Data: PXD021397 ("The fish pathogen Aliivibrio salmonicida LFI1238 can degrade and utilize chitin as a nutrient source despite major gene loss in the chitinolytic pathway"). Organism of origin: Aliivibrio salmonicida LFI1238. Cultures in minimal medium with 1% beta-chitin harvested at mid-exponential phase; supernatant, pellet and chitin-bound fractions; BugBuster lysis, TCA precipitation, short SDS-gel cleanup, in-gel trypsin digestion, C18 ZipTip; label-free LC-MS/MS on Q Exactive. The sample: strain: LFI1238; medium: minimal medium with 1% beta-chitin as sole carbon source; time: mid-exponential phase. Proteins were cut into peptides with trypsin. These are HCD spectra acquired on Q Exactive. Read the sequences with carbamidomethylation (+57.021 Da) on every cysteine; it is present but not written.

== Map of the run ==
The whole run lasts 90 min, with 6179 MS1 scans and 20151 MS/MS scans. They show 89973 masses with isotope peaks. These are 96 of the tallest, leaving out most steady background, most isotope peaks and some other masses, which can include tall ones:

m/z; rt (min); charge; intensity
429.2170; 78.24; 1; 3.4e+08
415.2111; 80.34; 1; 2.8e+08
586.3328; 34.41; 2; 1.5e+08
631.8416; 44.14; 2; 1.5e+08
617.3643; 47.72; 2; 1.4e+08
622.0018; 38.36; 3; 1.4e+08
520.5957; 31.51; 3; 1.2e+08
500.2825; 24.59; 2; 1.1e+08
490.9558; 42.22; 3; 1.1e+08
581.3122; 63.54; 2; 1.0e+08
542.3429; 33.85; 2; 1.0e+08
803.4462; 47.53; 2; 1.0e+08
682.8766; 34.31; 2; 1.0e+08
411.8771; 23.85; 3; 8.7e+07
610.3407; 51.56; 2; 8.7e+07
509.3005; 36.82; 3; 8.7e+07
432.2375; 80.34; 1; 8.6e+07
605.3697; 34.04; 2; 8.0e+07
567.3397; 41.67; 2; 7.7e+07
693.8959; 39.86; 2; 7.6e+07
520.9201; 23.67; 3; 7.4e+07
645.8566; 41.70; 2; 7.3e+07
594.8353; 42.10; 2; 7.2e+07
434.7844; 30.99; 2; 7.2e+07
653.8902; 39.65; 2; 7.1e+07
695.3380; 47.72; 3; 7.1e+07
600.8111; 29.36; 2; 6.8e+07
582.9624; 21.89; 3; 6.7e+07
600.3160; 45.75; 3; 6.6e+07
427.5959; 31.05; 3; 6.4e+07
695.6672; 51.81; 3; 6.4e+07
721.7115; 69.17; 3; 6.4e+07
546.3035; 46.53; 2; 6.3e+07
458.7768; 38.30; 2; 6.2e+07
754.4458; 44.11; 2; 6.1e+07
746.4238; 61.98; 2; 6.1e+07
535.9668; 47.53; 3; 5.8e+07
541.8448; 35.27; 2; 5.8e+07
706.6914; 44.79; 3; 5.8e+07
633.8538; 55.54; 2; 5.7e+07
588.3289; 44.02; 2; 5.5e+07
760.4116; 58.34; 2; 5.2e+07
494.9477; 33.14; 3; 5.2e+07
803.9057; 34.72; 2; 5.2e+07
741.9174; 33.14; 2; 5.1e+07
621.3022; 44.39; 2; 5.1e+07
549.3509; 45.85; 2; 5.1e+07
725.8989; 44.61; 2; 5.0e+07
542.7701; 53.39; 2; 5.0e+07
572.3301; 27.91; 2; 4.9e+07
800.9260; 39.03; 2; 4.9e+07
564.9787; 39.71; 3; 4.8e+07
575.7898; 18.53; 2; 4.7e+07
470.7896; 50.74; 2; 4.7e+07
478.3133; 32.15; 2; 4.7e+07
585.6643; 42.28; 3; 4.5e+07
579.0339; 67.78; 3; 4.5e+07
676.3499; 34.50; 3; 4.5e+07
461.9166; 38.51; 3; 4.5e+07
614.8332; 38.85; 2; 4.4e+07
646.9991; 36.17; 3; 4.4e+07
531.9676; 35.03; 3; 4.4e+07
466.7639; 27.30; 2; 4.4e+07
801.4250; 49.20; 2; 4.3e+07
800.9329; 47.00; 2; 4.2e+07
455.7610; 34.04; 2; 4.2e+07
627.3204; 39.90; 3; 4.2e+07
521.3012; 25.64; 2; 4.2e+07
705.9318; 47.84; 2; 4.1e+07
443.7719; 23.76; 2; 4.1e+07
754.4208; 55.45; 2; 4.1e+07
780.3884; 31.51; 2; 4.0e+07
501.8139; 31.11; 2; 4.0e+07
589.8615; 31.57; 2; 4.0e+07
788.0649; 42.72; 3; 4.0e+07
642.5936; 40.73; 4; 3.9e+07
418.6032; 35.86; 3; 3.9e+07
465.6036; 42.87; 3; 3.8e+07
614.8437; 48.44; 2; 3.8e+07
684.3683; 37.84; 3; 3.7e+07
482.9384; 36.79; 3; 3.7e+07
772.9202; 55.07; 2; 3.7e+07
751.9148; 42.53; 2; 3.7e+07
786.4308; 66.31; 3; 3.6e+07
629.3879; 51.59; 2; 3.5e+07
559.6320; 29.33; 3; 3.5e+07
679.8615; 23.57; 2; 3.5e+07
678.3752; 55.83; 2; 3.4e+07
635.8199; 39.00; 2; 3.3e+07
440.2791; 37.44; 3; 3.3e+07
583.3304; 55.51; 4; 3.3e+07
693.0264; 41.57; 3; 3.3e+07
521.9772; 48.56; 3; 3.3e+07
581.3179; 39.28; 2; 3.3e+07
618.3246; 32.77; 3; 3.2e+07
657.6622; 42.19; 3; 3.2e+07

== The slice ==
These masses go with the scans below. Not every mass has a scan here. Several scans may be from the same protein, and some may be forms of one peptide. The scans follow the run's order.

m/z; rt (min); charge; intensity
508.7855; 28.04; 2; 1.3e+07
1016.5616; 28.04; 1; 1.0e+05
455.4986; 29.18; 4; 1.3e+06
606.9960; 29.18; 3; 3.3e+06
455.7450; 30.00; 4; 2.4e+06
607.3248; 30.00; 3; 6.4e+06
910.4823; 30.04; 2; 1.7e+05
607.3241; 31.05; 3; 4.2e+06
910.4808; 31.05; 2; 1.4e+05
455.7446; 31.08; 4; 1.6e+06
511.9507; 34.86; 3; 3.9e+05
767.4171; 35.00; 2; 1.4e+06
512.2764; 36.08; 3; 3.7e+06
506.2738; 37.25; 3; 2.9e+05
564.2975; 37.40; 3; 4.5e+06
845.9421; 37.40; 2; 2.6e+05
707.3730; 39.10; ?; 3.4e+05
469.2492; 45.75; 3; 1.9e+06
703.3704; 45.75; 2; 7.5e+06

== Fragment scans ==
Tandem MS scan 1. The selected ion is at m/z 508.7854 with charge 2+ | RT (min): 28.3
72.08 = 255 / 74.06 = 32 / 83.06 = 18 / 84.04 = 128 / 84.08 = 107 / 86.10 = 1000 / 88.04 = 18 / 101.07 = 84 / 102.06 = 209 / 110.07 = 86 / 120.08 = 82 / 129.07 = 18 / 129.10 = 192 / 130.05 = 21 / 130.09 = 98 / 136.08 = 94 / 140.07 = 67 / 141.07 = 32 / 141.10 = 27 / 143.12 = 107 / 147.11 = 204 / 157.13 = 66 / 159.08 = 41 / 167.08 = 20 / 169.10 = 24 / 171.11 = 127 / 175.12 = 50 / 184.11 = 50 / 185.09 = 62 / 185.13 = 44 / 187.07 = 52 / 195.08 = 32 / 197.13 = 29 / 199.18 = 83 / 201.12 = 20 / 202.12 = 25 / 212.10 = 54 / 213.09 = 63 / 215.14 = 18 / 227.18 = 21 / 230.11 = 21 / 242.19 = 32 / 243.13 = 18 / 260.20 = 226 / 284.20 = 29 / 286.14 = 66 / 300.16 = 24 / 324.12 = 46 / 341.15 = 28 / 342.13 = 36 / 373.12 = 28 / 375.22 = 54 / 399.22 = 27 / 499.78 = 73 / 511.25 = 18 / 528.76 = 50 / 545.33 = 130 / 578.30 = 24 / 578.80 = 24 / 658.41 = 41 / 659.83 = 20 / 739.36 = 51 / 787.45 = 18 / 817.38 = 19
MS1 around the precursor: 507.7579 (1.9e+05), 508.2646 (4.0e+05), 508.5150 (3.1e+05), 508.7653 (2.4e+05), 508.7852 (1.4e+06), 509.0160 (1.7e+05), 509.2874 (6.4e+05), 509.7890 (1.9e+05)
Peaks accounted for:
ion	m/z
y1 +K	147.11
y2 +L	260.20
y3 +D	375.22
y5 +GL	545.33
y6 +L	658.41
y7 +E	787.45
b2 +QT	230.11
y1-H2O	129.10
y1-NH3	130.09
y2-H2O	242.19
b2-H2O	212.10
b2-NH3	213.09
b3-H2O	341.15
b3-NH3	342.13
b5-H2O	511.25
b7-H2O	739.36
a1	101.07
a2	202.12
precursor-H2O(2+)	499.78
int LG-CO	143.12
int LG	171.11
int EL-CO	215.14
int EL	243.13
int LGL	284.20
int GLD	286.14
int ELG	300.16
int LGLD	399.22
imm(T)	74.06
imm(E-H2O)	84.04
imm(K-NH3)	84.08
imm(L/I)	86.10
imm(D)	88.04
imm(E)	102.06
Candidate: QTELGLDLK
Assignment confidence: 0.99
Could also be: nothing close

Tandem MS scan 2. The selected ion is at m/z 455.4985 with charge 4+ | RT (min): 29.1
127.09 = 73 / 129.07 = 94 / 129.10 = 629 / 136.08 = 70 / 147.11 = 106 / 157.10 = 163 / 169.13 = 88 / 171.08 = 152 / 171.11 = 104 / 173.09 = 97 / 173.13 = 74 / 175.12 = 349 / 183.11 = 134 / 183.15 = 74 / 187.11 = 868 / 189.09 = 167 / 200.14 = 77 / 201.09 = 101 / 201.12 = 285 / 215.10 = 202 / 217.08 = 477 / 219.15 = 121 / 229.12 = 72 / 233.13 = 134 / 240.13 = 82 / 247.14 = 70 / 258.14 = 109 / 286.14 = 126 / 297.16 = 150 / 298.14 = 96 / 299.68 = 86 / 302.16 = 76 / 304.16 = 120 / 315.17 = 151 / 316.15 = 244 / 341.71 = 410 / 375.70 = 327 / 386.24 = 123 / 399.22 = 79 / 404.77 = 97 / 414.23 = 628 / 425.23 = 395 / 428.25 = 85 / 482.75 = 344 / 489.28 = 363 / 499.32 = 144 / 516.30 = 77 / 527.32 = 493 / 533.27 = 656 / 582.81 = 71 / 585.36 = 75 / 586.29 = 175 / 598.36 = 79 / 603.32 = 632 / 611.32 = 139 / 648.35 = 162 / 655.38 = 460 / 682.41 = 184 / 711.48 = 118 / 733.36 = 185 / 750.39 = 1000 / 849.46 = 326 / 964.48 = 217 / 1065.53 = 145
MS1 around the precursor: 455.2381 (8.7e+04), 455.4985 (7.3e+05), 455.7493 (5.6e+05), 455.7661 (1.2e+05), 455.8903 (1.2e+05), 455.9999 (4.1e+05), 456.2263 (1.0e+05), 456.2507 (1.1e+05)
Peaks accounted for:
ion	m/z
y1 +R	175.12
y2 +E	304.16
y4 +GK	489.28
y5 +N	603.32
y5(2+)	302.16
y6 +F	750.39
y6(2+)	375.70
y7 +V	849.46
y7(2+)	425.23
y8 +D	964.48
y8(2+)	482.75
y9 +T	1065.53
y9(2+)	533.27
y10(2+) +V	582.81
y11(2+) +G	611.32
b2 +KA	200.14
b3 +D	315.17
b4 +V	414.23
b5 +L	527.32
b6 +A	598.36
b6(2+)	299.68
b7 +G	655.38
b9(2+) +VT	428.25
y5-NH3	586.29
y6-NH3	733.36
b2-NH3	183.11
b3-H2O	297.16
b3-NH3	298.14
a4	386.24
a5	499.32
int AG	129.07
int GV-CO	129.10
int GV	157.10
int VT-CO	173.13
int DV-CO	187.11
int TD-CO	189.09
int VT	201.12
int DV	215.10
int TD	217.08
int VF-CO	219.15
int KE-H2O	240.13
int VF	247.14
int KE	258.14
int ADV	286.14
int VTD	316.15
int ADVL	399.22
Candidate: KADVLAGVTDVFNGKER
Assignment confidence: 0.99
Could also be: nothing close

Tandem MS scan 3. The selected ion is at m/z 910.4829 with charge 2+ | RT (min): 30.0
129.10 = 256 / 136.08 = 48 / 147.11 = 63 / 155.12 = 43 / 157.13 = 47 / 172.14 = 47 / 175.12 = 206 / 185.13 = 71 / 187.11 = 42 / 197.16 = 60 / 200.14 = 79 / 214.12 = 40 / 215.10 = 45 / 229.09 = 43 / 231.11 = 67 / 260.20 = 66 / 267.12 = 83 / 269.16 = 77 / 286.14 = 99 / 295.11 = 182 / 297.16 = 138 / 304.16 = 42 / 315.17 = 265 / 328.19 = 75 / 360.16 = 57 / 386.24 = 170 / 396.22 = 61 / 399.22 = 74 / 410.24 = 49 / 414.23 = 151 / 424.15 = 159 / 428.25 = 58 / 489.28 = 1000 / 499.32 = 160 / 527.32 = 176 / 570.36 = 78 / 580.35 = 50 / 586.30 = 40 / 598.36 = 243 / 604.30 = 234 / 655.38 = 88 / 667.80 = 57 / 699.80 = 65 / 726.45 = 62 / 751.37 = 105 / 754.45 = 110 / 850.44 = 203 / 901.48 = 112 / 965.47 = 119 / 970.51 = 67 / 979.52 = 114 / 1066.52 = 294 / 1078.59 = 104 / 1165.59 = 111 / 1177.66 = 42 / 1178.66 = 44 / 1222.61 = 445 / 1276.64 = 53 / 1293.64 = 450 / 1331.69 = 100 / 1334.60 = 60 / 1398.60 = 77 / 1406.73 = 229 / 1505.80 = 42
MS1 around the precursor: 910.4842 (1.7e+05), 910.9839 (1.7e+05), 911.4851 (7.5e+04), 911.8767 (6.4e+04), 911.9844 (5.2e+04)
Against scan 2, the neutral mass is about 0.99 Da heavier. Shared peaks include scan 2's b4, b5, b6, b7, b9(2+), y1, y2 and y4. Moved by the same mass: that scan's y5 to 604.30, y6 to 751.37, y7 to 850.44, y8 to 965.47, y9 to 1066.52.
Peaks accounted for:
ion	m/z
y1 +R	175.12
y2 +E	304.16
y4 +GK	489.28
y5 +N(deam)	604.30
y6 +F	751.37
y7 +V	850.44
y8 +D	965.47
y9 +T	1066.52
y10 +V	1165.59
y11 +G	1222.61
y12 +A	1293.64
y13 +L	1406.73
y14 +V	1505.80
b2 +KA	200.14
b3 +D	315.17
b4 +V	414.23
b5 +L	527.32
b6 +A	598.36
b7 +G	655.38
b8 +V	754.45
b9(2+) +T	428.25
b10 +D	970.51
b13 +VFN(deam)	1331.69
y5-H2O	586.30
b3-H2O	297.16
b4-H2O	396.22
b6-H2O	580.35
a2	172.14
a4	386.24
a5	499.32
a6	570.36
a8	726.45
precursor-H2O(2+)	901.48
int LA-CO	157.13
int LA	185.13
int DV-CO	187.11
int DV	215.10
int ADV	286.14
int DVL	328.19
int ADVL	399.22
Candidate: KADVLAGVTDVFN(deam)GKER
Assignment confidence: 0.99
Could also be: nothing close

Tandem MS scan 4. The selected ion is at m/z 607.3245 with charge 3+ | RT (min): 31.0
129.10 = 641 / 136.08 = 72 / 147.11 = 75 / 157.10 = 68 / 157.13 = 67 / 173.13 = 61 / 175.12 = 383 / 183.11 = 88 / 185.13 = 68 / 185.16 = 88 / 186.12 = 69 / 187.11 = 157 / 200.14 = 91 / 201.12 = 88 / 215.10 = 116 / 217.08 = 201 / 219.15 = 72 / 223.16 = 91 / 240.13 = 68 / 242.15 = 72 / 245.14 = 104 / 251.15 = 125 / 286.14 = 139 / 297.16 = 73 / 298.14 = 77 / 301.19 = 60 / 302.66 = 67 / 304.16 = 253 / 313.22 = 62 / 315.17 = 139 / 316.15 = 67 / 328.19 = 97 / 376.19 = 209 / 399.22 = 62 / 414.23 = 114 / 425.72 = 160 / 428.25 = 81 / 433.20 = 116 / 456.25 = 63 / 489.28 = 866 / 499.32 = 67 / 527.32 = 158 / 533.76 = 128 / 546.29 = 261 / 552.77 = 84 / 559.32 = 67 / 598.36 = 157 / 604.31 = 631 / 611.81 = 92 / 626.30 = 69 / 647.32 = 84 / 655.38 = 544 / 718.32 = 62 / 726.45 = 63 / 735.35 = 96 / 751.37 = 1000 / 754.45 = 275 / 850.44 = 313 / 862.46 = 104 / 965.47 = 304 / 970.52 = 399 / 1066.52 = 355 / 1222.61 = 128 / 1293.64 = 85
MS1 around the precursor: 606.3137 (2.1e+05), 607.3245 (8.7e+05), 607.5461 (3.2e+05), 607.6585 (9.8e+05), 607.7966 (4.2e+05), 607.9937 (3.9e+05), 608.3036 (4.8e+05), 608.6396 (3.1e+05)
The same neutral mass as scan 3, at another charge. The peaks in common include that scan's y4, y5, y6, y7, y8, y9, y11 and y12.
Peaks accounted for:
ion	m/z
y1 +R	175.12
y2 +E	304.16
y4 +GK	489.28
y4(2+)	245.14
y5 +N(deam)	604.31
y5(2+)	302.66
y6 +F	751.37
y6(2+)	376.19
y7 +V	850.44
y7(2+)	425.72
y8 +D	965.47
y9 +T	1066.52
y9(2+)	533.76
y11 +GV	1222.61
y11(2+)	611.81
y12 +A	1293.64
y12(2+)	647.32
b2 +KA	200.14
b3 +D	315.17
b4 +V	414.23
b5 +L	527.32
b6 +A	598.36
b7 +G	655.38
b8 +V	754.45
b9(2+) +T	428.25
b10 +D	970.52
b2-NH3	183.11
b3-H2O	297.16
b3-NH3	298.14
a5	499.32
a8	726.45
int GV-CO	129.10
int GV	157.10
int LA-CO	157.13
int VT-CO	173.13
int LA	185.13
int GK	186.12
int DV-CO	187.11
int VT	201.12
int DV	215.10
int TD	217.08
int LAG	242.15
int ADV	286.14
int VTD	316.15
int DVL	328.19
int ADVL	399.22
Candidate: KADVLAGVTDVFN(deam)GKER
Assignment confidence: 0.99
Could also be: nothing close

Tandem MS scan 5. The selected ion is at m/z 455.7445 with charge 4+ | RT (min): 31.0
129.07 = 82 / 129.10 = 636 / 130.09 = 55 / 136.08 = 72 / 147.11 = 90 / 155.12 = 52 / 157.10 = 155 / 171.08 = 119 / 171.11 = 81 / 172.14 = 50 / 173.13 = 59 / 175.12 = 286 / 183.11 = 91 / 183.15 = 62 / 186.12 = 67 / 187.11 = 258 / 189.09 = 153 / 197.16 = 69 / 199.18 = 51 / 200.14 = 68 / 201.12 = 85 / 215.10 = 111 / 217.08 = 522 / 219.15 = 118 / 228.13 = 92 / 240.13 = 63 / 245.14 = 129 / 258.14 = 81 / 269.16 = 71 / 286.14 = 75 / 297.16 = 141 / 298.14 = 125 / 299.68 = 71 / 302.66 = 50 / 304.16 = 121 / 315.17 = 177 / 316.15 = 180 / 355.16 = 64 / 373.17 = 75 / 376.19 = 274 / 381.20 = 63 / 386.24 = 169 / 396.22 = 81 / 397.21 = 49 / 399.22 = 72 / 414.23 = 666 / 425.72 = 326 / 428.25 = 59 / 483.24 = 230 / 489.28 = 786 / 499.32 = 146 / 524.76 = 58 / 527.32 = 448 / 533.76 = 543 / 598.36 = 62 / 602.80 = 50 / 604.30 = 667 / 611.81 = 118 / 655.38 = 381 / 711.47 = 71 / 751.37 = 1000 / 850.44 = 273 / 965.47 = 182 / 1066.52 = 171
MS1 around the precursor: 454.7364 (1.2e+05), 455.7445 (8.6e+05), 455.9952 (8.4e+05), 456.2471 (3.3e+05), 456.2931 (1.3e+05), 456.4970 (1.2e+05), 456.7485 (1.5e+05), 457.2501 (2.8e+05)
The same neutral mass as scan 3, at another charge. Shared peaks include that scan's y1, y2, y4, y5, y6, y7, y8 and y9.
Peaks accounted for:
ion	m/z
y1 +R	175.12
y2 +E	304.16
y4 +GK	489.28
y4(2+)	245.14
y5 +N(deam)	604.30
y5(2+)	302.66
y6 +F	751.37
y6(2+)	376.19
y7 +V	850.44
y7(2+)	425.72
y8 +D	965.47
y8(2+)	483.24
y9 +T	1066.52
y9(2+)	533.76
y11(2+) +GV	611.81
b2 +KA	200.14
b3 +D	315.17
b4 +V	414.23
b5 +L	527.32
b6 +A	598.36
b6(2+)	299.68
b7 +G	655.38
b9(2+) +VT	428.25
y9-H2O(2+)	524.76
y11-H2O(2+)	602.80
b2-NH3	183.11
b3-H2O	297.16
b3-NH3	298.14
b4-H2O	396.22
b4-NH3	397.21
a2	172.14
a4	386.24
a5	499.32
int AG	129.07
int GV-CO	129.10
int GV	157.10
int VT-CO	173.13
int GK	186.12
int DV-CO	187.11
int TD-CO	189.09
int VT	201.12
int DV	215.10
int TD	217.08
int AGV	228.13
int KE-H2O	240.13
int KE	258.14
int ADV	286.14
int VTD	316.15
int GVTD	373.17
int ADVL	399.22
Candidate: KADVLAGVTDVFN(deam)GKER
Assignment confidence: 0.99
Could also be: nothing close

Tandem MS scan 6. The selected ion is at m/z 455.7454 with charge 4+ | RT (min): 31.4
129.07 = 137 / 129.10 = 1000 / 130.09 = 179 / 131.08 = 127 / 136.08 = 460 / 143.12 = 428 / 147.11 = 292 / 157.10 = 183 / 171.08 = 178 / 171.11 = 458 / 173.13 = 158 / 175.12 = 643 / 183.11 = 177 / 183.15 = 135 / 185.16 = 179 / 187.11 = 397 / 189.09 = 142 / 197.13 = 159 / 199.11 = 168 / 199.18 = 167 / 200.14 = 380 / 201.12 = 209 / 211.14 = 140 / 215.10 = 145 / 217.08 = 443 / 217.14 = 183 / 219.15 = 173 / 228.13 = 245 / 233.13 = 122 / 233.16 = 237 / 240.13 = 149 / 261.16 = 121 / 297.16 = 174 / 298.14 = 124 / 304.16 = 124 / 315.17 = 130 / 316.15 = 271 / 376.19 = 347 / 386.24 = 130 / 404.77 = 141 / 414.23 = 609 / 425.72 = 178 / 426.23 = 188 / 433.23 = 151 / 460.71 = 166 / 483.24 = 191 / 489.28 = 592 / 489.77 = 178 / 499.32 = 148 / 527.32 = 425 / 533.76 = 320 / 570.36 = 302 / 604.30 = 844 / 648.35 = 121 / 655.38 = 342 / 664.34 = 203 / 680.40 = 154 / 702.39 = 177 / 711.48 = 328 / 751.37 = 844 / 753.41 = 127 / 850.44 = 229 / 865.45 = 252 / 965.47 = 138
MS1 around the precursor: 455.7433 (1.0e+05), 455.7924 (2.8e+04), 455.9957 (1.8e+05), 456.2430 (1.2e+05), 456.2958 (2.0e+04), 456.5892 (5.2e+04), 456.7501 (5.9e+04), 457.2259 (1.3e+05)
The same neutral mass as scan 4, in a different charge state and at about the same time. The peaks in common include scan 4's y4, y5, y6, y6(2+), y7, y7(2+), y8 and y9(2+).
Peaks accounted for:
ion	m/z
y1 +R	175.12
y2 +E	304.16
y4 +GK	489.28
y5 +N(deam)	604.30
y6 +F	751.37
y6(2+)	376.19
y7 +V	850.44
y7(2+)	425.72
y8 +D	965.47
y8(2+)	483.24
y9(2+) +T	533.76
b2 +KA	200.14
b3 +D	315.17
b4 +V	414.23
b5 +L	527.32
b7 +AG	655.38
b2-NH3	183.11
b3-H2O	297.16
b3-NH3	298.14
b4-NH3(2+)	199.11
a4	386.24
a5	499.32
int AG	129.07
int GV-CO	129.10
int GV	157.10
int VT-CO	173.13
int DV-CO	187.11
int TD-CO	189.09
int VT	201.12
int DV	215.10
int TD	217.08
int AGV	228.13
int VTD	316.15
y7(2+) iso1	426.23
Candidate: KADVLAGVTDVFN(deam)GKER
Assignment confidence: 0.99
Could also be: nothing close

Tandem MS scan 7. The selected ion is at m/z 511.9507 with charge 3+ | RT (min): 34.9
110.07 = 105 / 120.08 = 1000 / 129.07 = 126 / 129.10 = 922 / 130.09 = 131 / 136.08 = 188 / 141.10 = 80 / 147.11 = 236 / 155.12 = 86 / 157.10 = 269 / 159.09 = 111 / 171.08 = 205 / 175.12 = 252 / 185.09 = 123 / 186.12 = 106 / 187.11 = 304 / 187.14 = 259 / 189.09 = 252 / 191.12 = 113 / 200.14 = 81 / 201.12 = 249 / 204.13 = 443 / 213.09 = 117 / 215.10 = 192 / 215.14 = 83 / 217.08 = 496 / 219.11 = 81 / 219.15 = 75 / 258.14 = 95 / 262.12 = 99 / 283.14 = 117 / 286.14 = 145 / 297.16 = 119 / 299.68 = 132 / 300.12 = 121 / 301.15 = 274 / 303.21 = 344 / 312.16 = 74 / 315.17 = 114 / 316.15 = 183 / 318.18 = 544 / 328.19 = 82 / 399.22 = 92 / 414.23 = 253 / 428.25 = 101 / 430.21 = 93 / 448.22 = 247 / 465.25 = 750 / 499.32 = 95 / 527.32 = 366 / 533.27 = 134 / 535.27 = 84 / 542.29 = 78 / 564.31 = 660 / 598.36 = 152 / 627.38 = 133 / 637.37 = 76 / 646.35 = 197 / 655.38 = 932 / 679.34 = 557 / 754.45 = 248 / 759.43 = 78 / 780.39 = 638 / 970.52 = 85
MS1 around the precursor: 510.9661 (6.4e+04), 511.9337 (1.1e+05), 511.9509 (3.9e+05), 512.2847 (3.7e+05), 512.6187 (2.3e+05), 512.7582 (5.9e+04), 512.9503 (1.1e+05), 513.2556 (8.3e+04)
Relative to scan 2, the neutral mass is about 285.13 Da lighter. Shared peaks include scan 2's b2, b3, b4, b5, b6, b6(2+), b7 and b9(2+). Shifted by that mass: scan 2's y5 to 318.18 (y3 here), y6 to 465.25 (y4 here), y7 to 564.31 (y5 here), y8 to 679.34 (y6 here), y9 to 780.39 (y7 here).
Peaks accounted for:
ion	m/z
y1 +K	147.11
y2 +G	204.13
y3 +N	318.18
y4 +F	465.25
y5 +V	564.31
y6 +D	679.34
y7 +T	780.39
b2 +KA	200.14
b3 +D	315.17
b4 +V	414.23
b5 +L	527.32
b6 +A	598.36
b6(2+)	299.68
b7 +G	655.38
b7(2+)	328.19
b8 +V	754.45
b9(2+) +T	428.25
b10 +D	970.52
y1-H2O	129.10
y1-NH3	130.09
y2-H2O	186.12
y2-NH3	187.11
y3-NH3	301.15
y4-NH3	448.22
b3-H2O	297.16
b7-H2O	637.37
a5	499.32
a7	627.38
int AG	129.07
int GV	157.10
int TD-CO	189.09
int VT	201.12
int DV	215.10
int TD	217.08
int GVT	258.14
int FN	262.12
int ADV	286.14
int VTD	316.15
int ADVL	399.22
imm(F)	120.08
Candidate: KADVLAGVTDVFNGK
Assignment confidence: 0.90
Could also be: nothing close

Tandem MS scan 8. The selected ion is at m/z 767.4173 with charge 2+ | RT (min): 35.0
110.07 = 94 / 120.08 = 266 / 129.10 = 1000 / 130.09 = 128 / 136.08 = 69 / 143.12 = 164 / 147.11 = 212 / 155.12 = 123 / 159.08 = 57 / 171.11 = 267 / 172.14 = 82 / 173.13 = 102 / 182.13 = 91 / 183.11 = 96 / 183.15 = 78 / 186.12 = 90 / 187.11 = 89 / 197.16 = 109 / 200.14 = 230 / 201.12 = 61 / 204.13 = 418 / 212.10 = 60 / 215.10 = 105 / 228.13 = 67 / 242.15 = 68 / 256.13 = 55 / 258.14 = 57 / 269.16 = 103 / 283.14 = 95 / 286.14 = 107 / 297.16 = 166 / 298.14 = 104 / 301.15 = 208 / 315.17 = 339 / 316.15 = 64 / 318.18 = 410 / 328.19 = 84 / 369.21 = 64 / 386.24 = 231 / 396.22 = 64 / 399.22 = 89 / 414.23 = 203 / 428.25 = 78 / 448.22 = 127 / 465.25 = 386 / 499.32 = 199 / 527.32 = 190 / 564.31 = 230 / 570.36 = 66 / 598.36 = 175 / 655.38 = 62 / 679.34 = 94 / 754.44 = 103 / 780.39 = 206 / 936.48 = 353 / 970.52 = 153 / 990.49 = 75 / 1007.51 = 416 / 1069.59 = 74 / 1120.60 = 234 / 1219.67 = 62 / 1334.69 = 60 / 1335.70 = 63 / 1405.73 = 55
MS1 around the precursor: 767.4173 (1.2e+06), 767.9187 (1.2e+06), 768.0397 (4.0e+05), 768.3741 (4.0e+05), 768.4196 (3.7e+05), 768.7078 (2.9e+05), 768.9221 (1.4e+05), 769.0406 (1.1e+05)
The same neutral mass as scan 7, at another charge and at about the same time. Shared peaks include scan 7's b10, y1, y2, y3, y4, y5, y6 and y7.
Peaks accounted for:
ion	m/z
y1 +K	147.11
y2 +G	204.13
y3 +N	318.18
y4 +F	465.25
y5 +V	564.31
y6 +D	679.34
y7 +T	780.39
y9 +GV	936.48
y10 +A	1007.51
y11 +L	1120.60
y12 +V	1219.67
y13 +D	1334.69
y14 +A	1405.73
b2 +KA	200.14
b3 +D	315.17
b4 +V	414.23
b5 +L	527.32
b6 +A	598.36
b7 +G	655.38
b8 +V	754.44
b9(2+) +T	428.25
b10 +D	970.52
b11 +V	1069.59
y1-H2O	129.10
y1-NH3	130.09
y2-H2O	186.12
y2-NH3	187.11
y3-NH3	301.15
y4-NH3	448.22
y10-NH3	990.49
b2-H2O	182.13
b2-NH3	183.11
b3-H2O	297.16
b3-NH3	298.14
b4-H2O	396.22
b8-NH3(2+)	369.21
a2	172.14
a4	386.24
a5	499.32
a6	570.36
int VT-CO	173.13
int VT	201.12
int DV	215.10
int AGV	228.13
int LAG	242.15
int GVT	258.14
int ADV	286.14
int VTD	316.15
int DVL	328.19
int ADVL	399.22
imm(F)	120.08
y13 iso1	1335.70
Candidate: KADVLAGVTDVFNGK
Assignment confidence: 0.99
Could also be: nothing close

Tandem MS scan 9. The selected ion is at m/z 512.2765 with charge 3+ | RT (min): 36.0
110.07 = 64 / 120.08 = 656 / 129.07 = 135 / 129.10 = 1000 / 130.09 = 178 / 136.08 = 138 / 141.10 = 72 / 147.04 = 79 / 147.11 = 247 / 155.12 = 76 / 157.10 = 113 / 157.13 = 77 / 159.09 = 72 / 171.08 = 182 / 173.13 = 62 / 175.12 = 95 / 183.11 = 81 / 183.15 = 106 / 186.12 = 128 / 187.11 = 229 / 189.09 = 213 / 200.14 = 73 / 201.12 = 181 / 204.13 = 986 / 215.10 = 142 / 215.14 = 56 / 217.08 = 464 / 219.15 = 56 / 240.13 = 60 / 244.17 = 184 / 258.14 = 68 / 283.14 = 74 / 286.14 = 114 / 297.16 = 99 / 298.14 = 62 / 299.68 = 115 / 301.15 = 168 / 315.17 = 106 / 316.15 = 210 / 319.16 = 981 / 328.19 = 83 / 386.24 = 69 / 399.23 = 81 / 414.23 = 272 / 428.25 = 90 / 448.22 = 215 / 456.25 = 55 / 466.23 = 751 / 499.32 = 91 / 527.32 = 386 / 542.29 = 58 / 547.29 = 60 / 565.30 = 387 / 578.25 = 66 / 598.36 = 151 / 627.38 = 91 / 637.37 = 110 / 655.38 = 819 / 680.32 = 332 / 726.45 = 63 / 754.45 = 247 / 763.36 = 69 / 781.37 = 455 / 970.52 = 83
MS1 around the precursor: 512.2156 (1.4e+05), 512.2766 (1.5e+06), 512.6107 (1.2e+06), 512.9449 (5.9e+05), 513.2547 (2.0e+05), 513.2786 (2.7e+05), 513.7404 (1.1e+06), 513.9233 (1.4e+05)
Relative to scan 7, the neutral mass is about 0.98 Da heavier. Shared peaks include that scan's b6(2+), b7, b7(2+), b8, b9(2+), b10, y1 and y2. Shifted by that mass: that scan's y3 to 319.16, y4 to 466.23, y5 to 565.30, y6 to 680.32, y7 to 781.37.
Peaks accounted for:
ion	m/z
y1 +K	147.11
y2 +G	204.13
y3 +N(deam)	319.16
y4 +F	466.23
y5 +V	565.30
y6 +D	680.32
y7 +T	781.37
b2 +KA	200.14
b3 +D	315.17
b4 +V	414.23
b5 +L	527.32
b6 +A	598.36
b6(2+)	299.68
b7 +G	655.38
b7(2+)	328.19
b8 +V	754.45
b9(2+) +T	428.25
b10 +D	970.52
y1-H2O	129.10
y1-NH3	130.09
y2-H2O	186.12
y2-NH3	187.11
y3-H2O	301.15
y4-H2O	448.22
y7-H2O	763.36
b2-NH3	183.11
b3-H2O	297.16
b3-NH3	298.14
b7-H2O	637.37
a4	386.24
a5	499.32
a7	627.38
a8	726.45
int AG	129.07
int GV	157.10
int VT-CO	173.13
int TD-CO	189.09
int VT	201.12
int DV	215.10
int TD	217.08
int GVT-H2O	240.13
int GVT	258.14
int ADV	286.14
int VTD	316.15
int ADVL	399.23
imm(F)	120.08
Candidate: KADVLAGVTDVFN(deam)GK
Assignment confidence: 0.99
Could also be: nothing close

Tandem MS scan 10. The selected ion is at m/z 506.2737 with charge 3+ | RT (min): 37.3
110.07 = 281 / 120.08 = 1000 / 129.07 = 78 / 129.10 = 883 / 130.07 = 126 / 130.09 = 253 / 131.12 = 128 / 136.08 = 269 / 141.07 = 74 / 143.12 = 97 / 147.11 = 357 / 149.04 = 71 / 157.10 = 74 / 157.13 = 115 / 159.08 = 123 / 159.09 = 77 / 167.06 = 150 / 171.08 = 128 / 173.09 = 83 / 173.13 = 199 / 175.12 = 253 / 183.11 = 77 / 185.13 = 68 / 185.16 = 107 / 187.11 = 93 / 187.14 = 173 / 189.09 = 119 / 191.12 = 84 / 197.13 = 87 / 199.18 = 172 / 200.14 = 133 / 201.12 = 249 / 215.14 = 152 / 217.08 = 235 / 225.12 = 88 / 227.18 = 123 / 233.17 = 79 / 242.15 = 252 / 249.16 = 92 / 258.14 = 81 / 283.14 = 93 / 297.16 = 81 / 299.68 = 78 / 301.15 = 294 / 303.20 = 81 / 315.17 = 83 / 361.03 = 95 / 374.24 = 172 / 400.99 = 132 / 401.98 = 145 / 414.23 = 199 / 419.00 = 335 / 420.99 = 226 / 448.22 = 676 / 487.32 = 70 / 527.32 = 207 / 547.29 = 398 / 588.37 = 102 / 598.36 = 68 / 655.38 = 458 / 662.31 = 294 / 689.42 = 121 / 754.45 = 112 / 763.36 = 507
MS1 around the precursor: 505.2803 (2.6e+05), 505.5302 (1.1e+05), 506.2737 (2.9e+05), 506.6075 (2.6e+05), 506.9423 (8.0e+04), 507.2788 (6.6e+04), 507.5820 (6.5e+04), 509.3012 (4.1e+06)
Compared with scan 8, the neutral mass is about 17.02 Da lighter. Recurring here: scan 8's b2, b3, b4, b5, b6, b7, b8 and y1. Moved by the same mass: that scan's y3 to 301.15, y4 to 448.22, y5 to 547.29, y6 to 662.31, y7 to 763.36.
Peaks accounted for:
ion	m/z
y1 +K	147.11
y3 +N(-nh3)G	301.15
y4 +F	448.22
y5 +V	547.29
y6 +D	662.31
y7 +T	763.36
b2 +KA	200.14
b3 +D	315.17
b4 +V	414.23
b5 +L	527.32
b6 +A	598.36
b6(2+)	299.68
b7 +G	655.38
b8 +V	754.45
y1-H2O	129.10
y1-NH3	130.09
y2-NH3	187.11
y3-H2O	283.14
b2-NH3	183.11
b3-H2O	297.16
int AG	129.07
int GV	157.10
int LA-CO	157.13
int VT-CO	173.13
int LA	185.13
int TD-CO	189.09
int VT	201.12
int TD	217.08
int LAG	242.15
int GVT	258.14
imm(F)	120.08
Candidate: KADVLAGVTDVFN(-nh3)GK
Assignment confidence: 0.70
Could also be: nothing close

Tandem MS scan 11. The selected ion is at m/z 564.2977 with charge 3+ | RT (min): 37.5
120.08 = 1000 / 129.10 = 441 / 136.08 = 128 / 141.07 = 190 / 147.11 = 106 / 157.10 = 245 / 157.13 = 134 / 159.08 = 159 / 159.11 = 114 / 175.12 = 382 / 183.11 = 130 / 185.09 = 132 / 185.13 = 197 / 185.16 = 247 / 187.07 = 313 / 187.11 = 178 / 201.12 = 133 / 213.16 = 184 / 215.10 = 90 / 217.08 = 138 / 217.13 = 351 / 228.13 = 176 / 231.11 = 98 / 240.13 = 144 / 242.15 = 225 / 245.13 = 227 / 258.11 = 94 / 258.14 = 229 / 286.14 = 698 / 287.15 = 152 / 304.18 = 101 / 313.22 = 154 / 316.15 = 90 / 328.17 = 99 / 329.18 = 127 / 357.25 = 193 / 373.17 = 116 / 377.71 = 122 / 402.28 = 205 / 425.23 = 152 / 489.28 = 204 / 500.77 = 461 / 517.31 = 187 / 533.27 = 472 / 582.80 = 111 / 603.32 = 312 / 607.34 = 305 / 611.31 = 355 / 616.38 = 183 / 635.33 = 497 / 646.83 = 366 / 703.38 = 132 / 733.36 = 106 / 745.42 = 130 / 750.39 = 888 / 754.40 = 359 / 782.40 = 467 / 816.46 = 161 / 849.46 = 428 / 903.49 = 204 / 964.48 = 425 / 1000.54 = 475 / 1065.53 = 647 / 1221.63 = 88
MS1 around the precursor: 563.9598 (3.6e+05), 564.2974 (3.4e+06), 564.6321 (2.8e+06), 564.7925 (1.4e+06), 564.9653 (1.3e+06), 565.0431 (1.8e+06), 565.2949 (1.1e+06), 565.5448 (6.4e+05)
Against scan 2, this peptide measures about 128.09 Da lighter. Shared peaks include that scan's y6, y7, y7(2+), y8, y9, y9(2+), y10(2+) and y11(2+). Moved by the same mass: that scan's b3 to 187.07 (b2 here), b4 to 286.14 (b3 here).
Peaks accounted for:
ion	m/z
y1 +R	175.12
y4 +GKE	489.28
y5 +N	603.32
y6 +F	750.39
y7 +V	849.46
y7(2+)	425.23
y8 +D	964.48
y9 +T	1065.53
y9(2+)	533.27
y10(2+) +V	582.80
y11 +G	1221.63
y11(2+)	611.31
y12(2+) +A	646.83
y13(2+) +L	703.38
b2 +AD	187.07
b3 +V	286.14
y6-NH3	733.36
a2	159.08
a3	258.14
int GV-CO	129.10
int GV	157.10
int LA-CO	157.13
int VT-H2O	183.11
int LA	185.13
int VL-CO	185.16
int DV-CO	187.11
int VT	201.12
int VL	213.16
int DV	215.10
int TD	217.08
int AGV	228.13
int LAG	242.15
int VTD	316.15
int AGVT	329.18
int GVTD	373.17
imm(F)	120.08
Candidate: ADVLAGVTDVFNGKER
Assignment confidence: 0.99
Could also be: nothing close
Probable second peptide in the scan: FRPSFFPFTEPSAEVDVKR (4+), giving b2 304.18, y3 402.28, y4 517.31, y5 616.38, b5 635.33, y6 745.42, b6 782.40, y7 816.46, y8 903.49, y9 1000.54

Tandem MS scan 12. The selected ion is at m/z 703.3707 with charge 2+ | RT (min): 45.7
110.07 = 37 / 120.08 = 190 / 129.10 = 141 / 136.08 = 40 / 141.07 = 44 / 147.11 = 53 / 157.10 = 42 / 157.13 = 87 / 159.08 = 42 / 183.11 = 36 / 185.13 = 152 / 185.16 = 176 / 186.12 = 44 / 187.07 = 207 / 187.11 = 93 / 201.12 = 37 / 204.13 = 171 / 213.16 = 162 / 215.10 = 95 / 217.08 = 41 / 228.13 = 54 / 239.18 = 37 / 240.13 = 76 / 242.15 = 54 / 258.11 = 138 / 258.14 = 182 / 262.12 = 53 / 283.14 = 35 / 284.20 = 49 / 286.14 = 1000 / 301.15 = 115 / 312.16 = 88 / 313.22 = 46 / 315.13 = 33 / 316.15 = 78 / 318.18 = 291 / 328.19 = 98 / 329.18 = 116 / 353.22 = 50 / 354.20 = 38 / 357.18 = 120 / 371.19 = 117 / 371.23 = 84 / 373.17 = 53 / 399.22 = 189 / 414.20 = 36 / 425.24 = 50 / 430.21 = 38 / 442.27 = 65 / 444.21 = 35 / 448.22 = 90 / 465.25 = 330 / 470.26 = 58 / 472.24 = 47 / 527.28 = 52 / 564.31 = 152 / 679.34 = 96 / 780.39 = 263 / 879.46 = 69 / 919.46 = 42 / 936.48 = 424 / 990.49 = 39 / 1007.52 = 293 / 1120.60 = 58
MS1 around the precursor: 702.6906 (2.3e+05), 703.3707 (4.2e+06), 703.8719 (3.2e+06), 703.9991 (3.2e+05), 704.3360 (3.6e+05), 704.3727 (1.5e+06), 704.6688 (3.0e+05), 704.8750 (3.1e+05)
Against scan 8, this peptide measures about 128.09 Da lighter. Shared peaks include that scan's y3, y4, y5, y6, y7, y9, y10 and y11. Shifted by that mass: that scan's b3 to 187.07 (b2 here), b4 to 286.14 (b3 here), b5 to 399.22 (b4 here), b6 to 470.26 (b5 here), b7 to 527.28 (b6 here).
Peaks accounted for:
ion	m/z
y1 +K	147.11
y2 +G	204.13
y3 +N	318.18
y4 +F	465.25
y5 +V	564.31
y6 +D	679.34
y7 +T	780.39
y8 +V	879.46
y9 +G	936.48
y10 +A	1007.52
y11 +L	1120.60
b2 +AD	187.07
b3 +V	286.14
b4 +L	399.22
b5 +A	470.26
b6 +G	527.28
y1-H2O	129.10
y2-H2O	186.12
y2-NH3	187.11
y3-NH3	301.15
y4-NH3	448.22
y9-NH3	919.46
y10-NH3	990.49
a2	159.08
a3	258.14
a4	371.23
a5	442.27
int GV	157.10
int LA-CO	157.13
int VT-H2O	183.11
int LA	185.13
int VL-CO	185.16
int VT	201.12
int VL	213.16
int DV	215.10
int TD	217.08
int AGV	228.13
int LAG	242.15
int FN	262.12
int VLA	284.20
int VTD	316.15
int DVL	328.19
int AGVT	329.18
int GVTD	373.17
imm(F)	120.08
Candidate: ADVLAGVTDVFNGK
Assignment confidence: 0.99
Could also be: nothing close

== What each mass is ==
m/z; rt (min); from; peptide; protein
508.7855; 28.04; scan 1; QTELGLDLK; fkpA
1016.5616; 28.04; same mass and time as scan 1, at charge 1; QTELGLDLK; fkpA
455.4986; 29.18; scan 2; KADVLAGVTDVFNGKER; fkpA
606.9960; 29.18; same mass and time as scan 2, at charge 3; KADVLAGVTDVFNGKER; fkpA
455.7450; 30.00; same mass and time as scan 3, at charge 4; KADVLAGVTDVFN(deam)GKER; fkpA
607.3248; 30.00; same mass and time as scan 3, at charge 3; KADVLAGVTDVFN(deam)GKER; fkpA
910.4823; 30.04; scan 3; KADVLAGVTDVFN(deam)GKER; fkpA
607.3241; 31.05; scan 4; KADVLAGVTDVFN(deam)GKER; fkpA
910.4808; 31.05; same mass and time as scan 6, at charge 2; KADVLAGVTDVFN(deam)GKER; fkpA
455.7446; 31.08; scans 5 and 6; KADVLAGVTDVFN(deam)GKER; fkpA
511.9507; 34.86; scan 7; KADVLAGVTDVFNGK; fkpA
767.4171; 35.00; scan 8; KADVLAGVTDVFNGK; fkpA
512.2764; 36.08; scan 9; KADVLAGVTDVFN(deam)GK; fkpA
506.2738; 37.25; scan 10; KADVLAGVTDVFN(-nh3)GK (uncertain); fkpA, if the peptide is right
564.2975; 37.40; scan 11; ADVLAGVTDVFNGKER; fkpA
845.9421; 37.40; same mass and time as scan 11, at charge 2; ADVLAGVTDVFNGKER; fkpA
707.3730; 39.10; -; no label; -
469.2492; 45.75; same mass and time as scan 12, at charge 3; ADVLAGVTDVFNGK; fkpA
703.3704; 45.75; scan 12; ADVLAGVTDVFNGK; fkpA

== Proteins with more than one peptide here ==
- Scans 1, 2, 3, 4, 5, 6, 7, 8, 9, 11 and 12: 5 peptides of Peptidyl-prolyl cis-trans isomerase (fkpA, B6EPR0). These scans cover residues 75-100 of its 264 residues. Scan 10 may belong here too.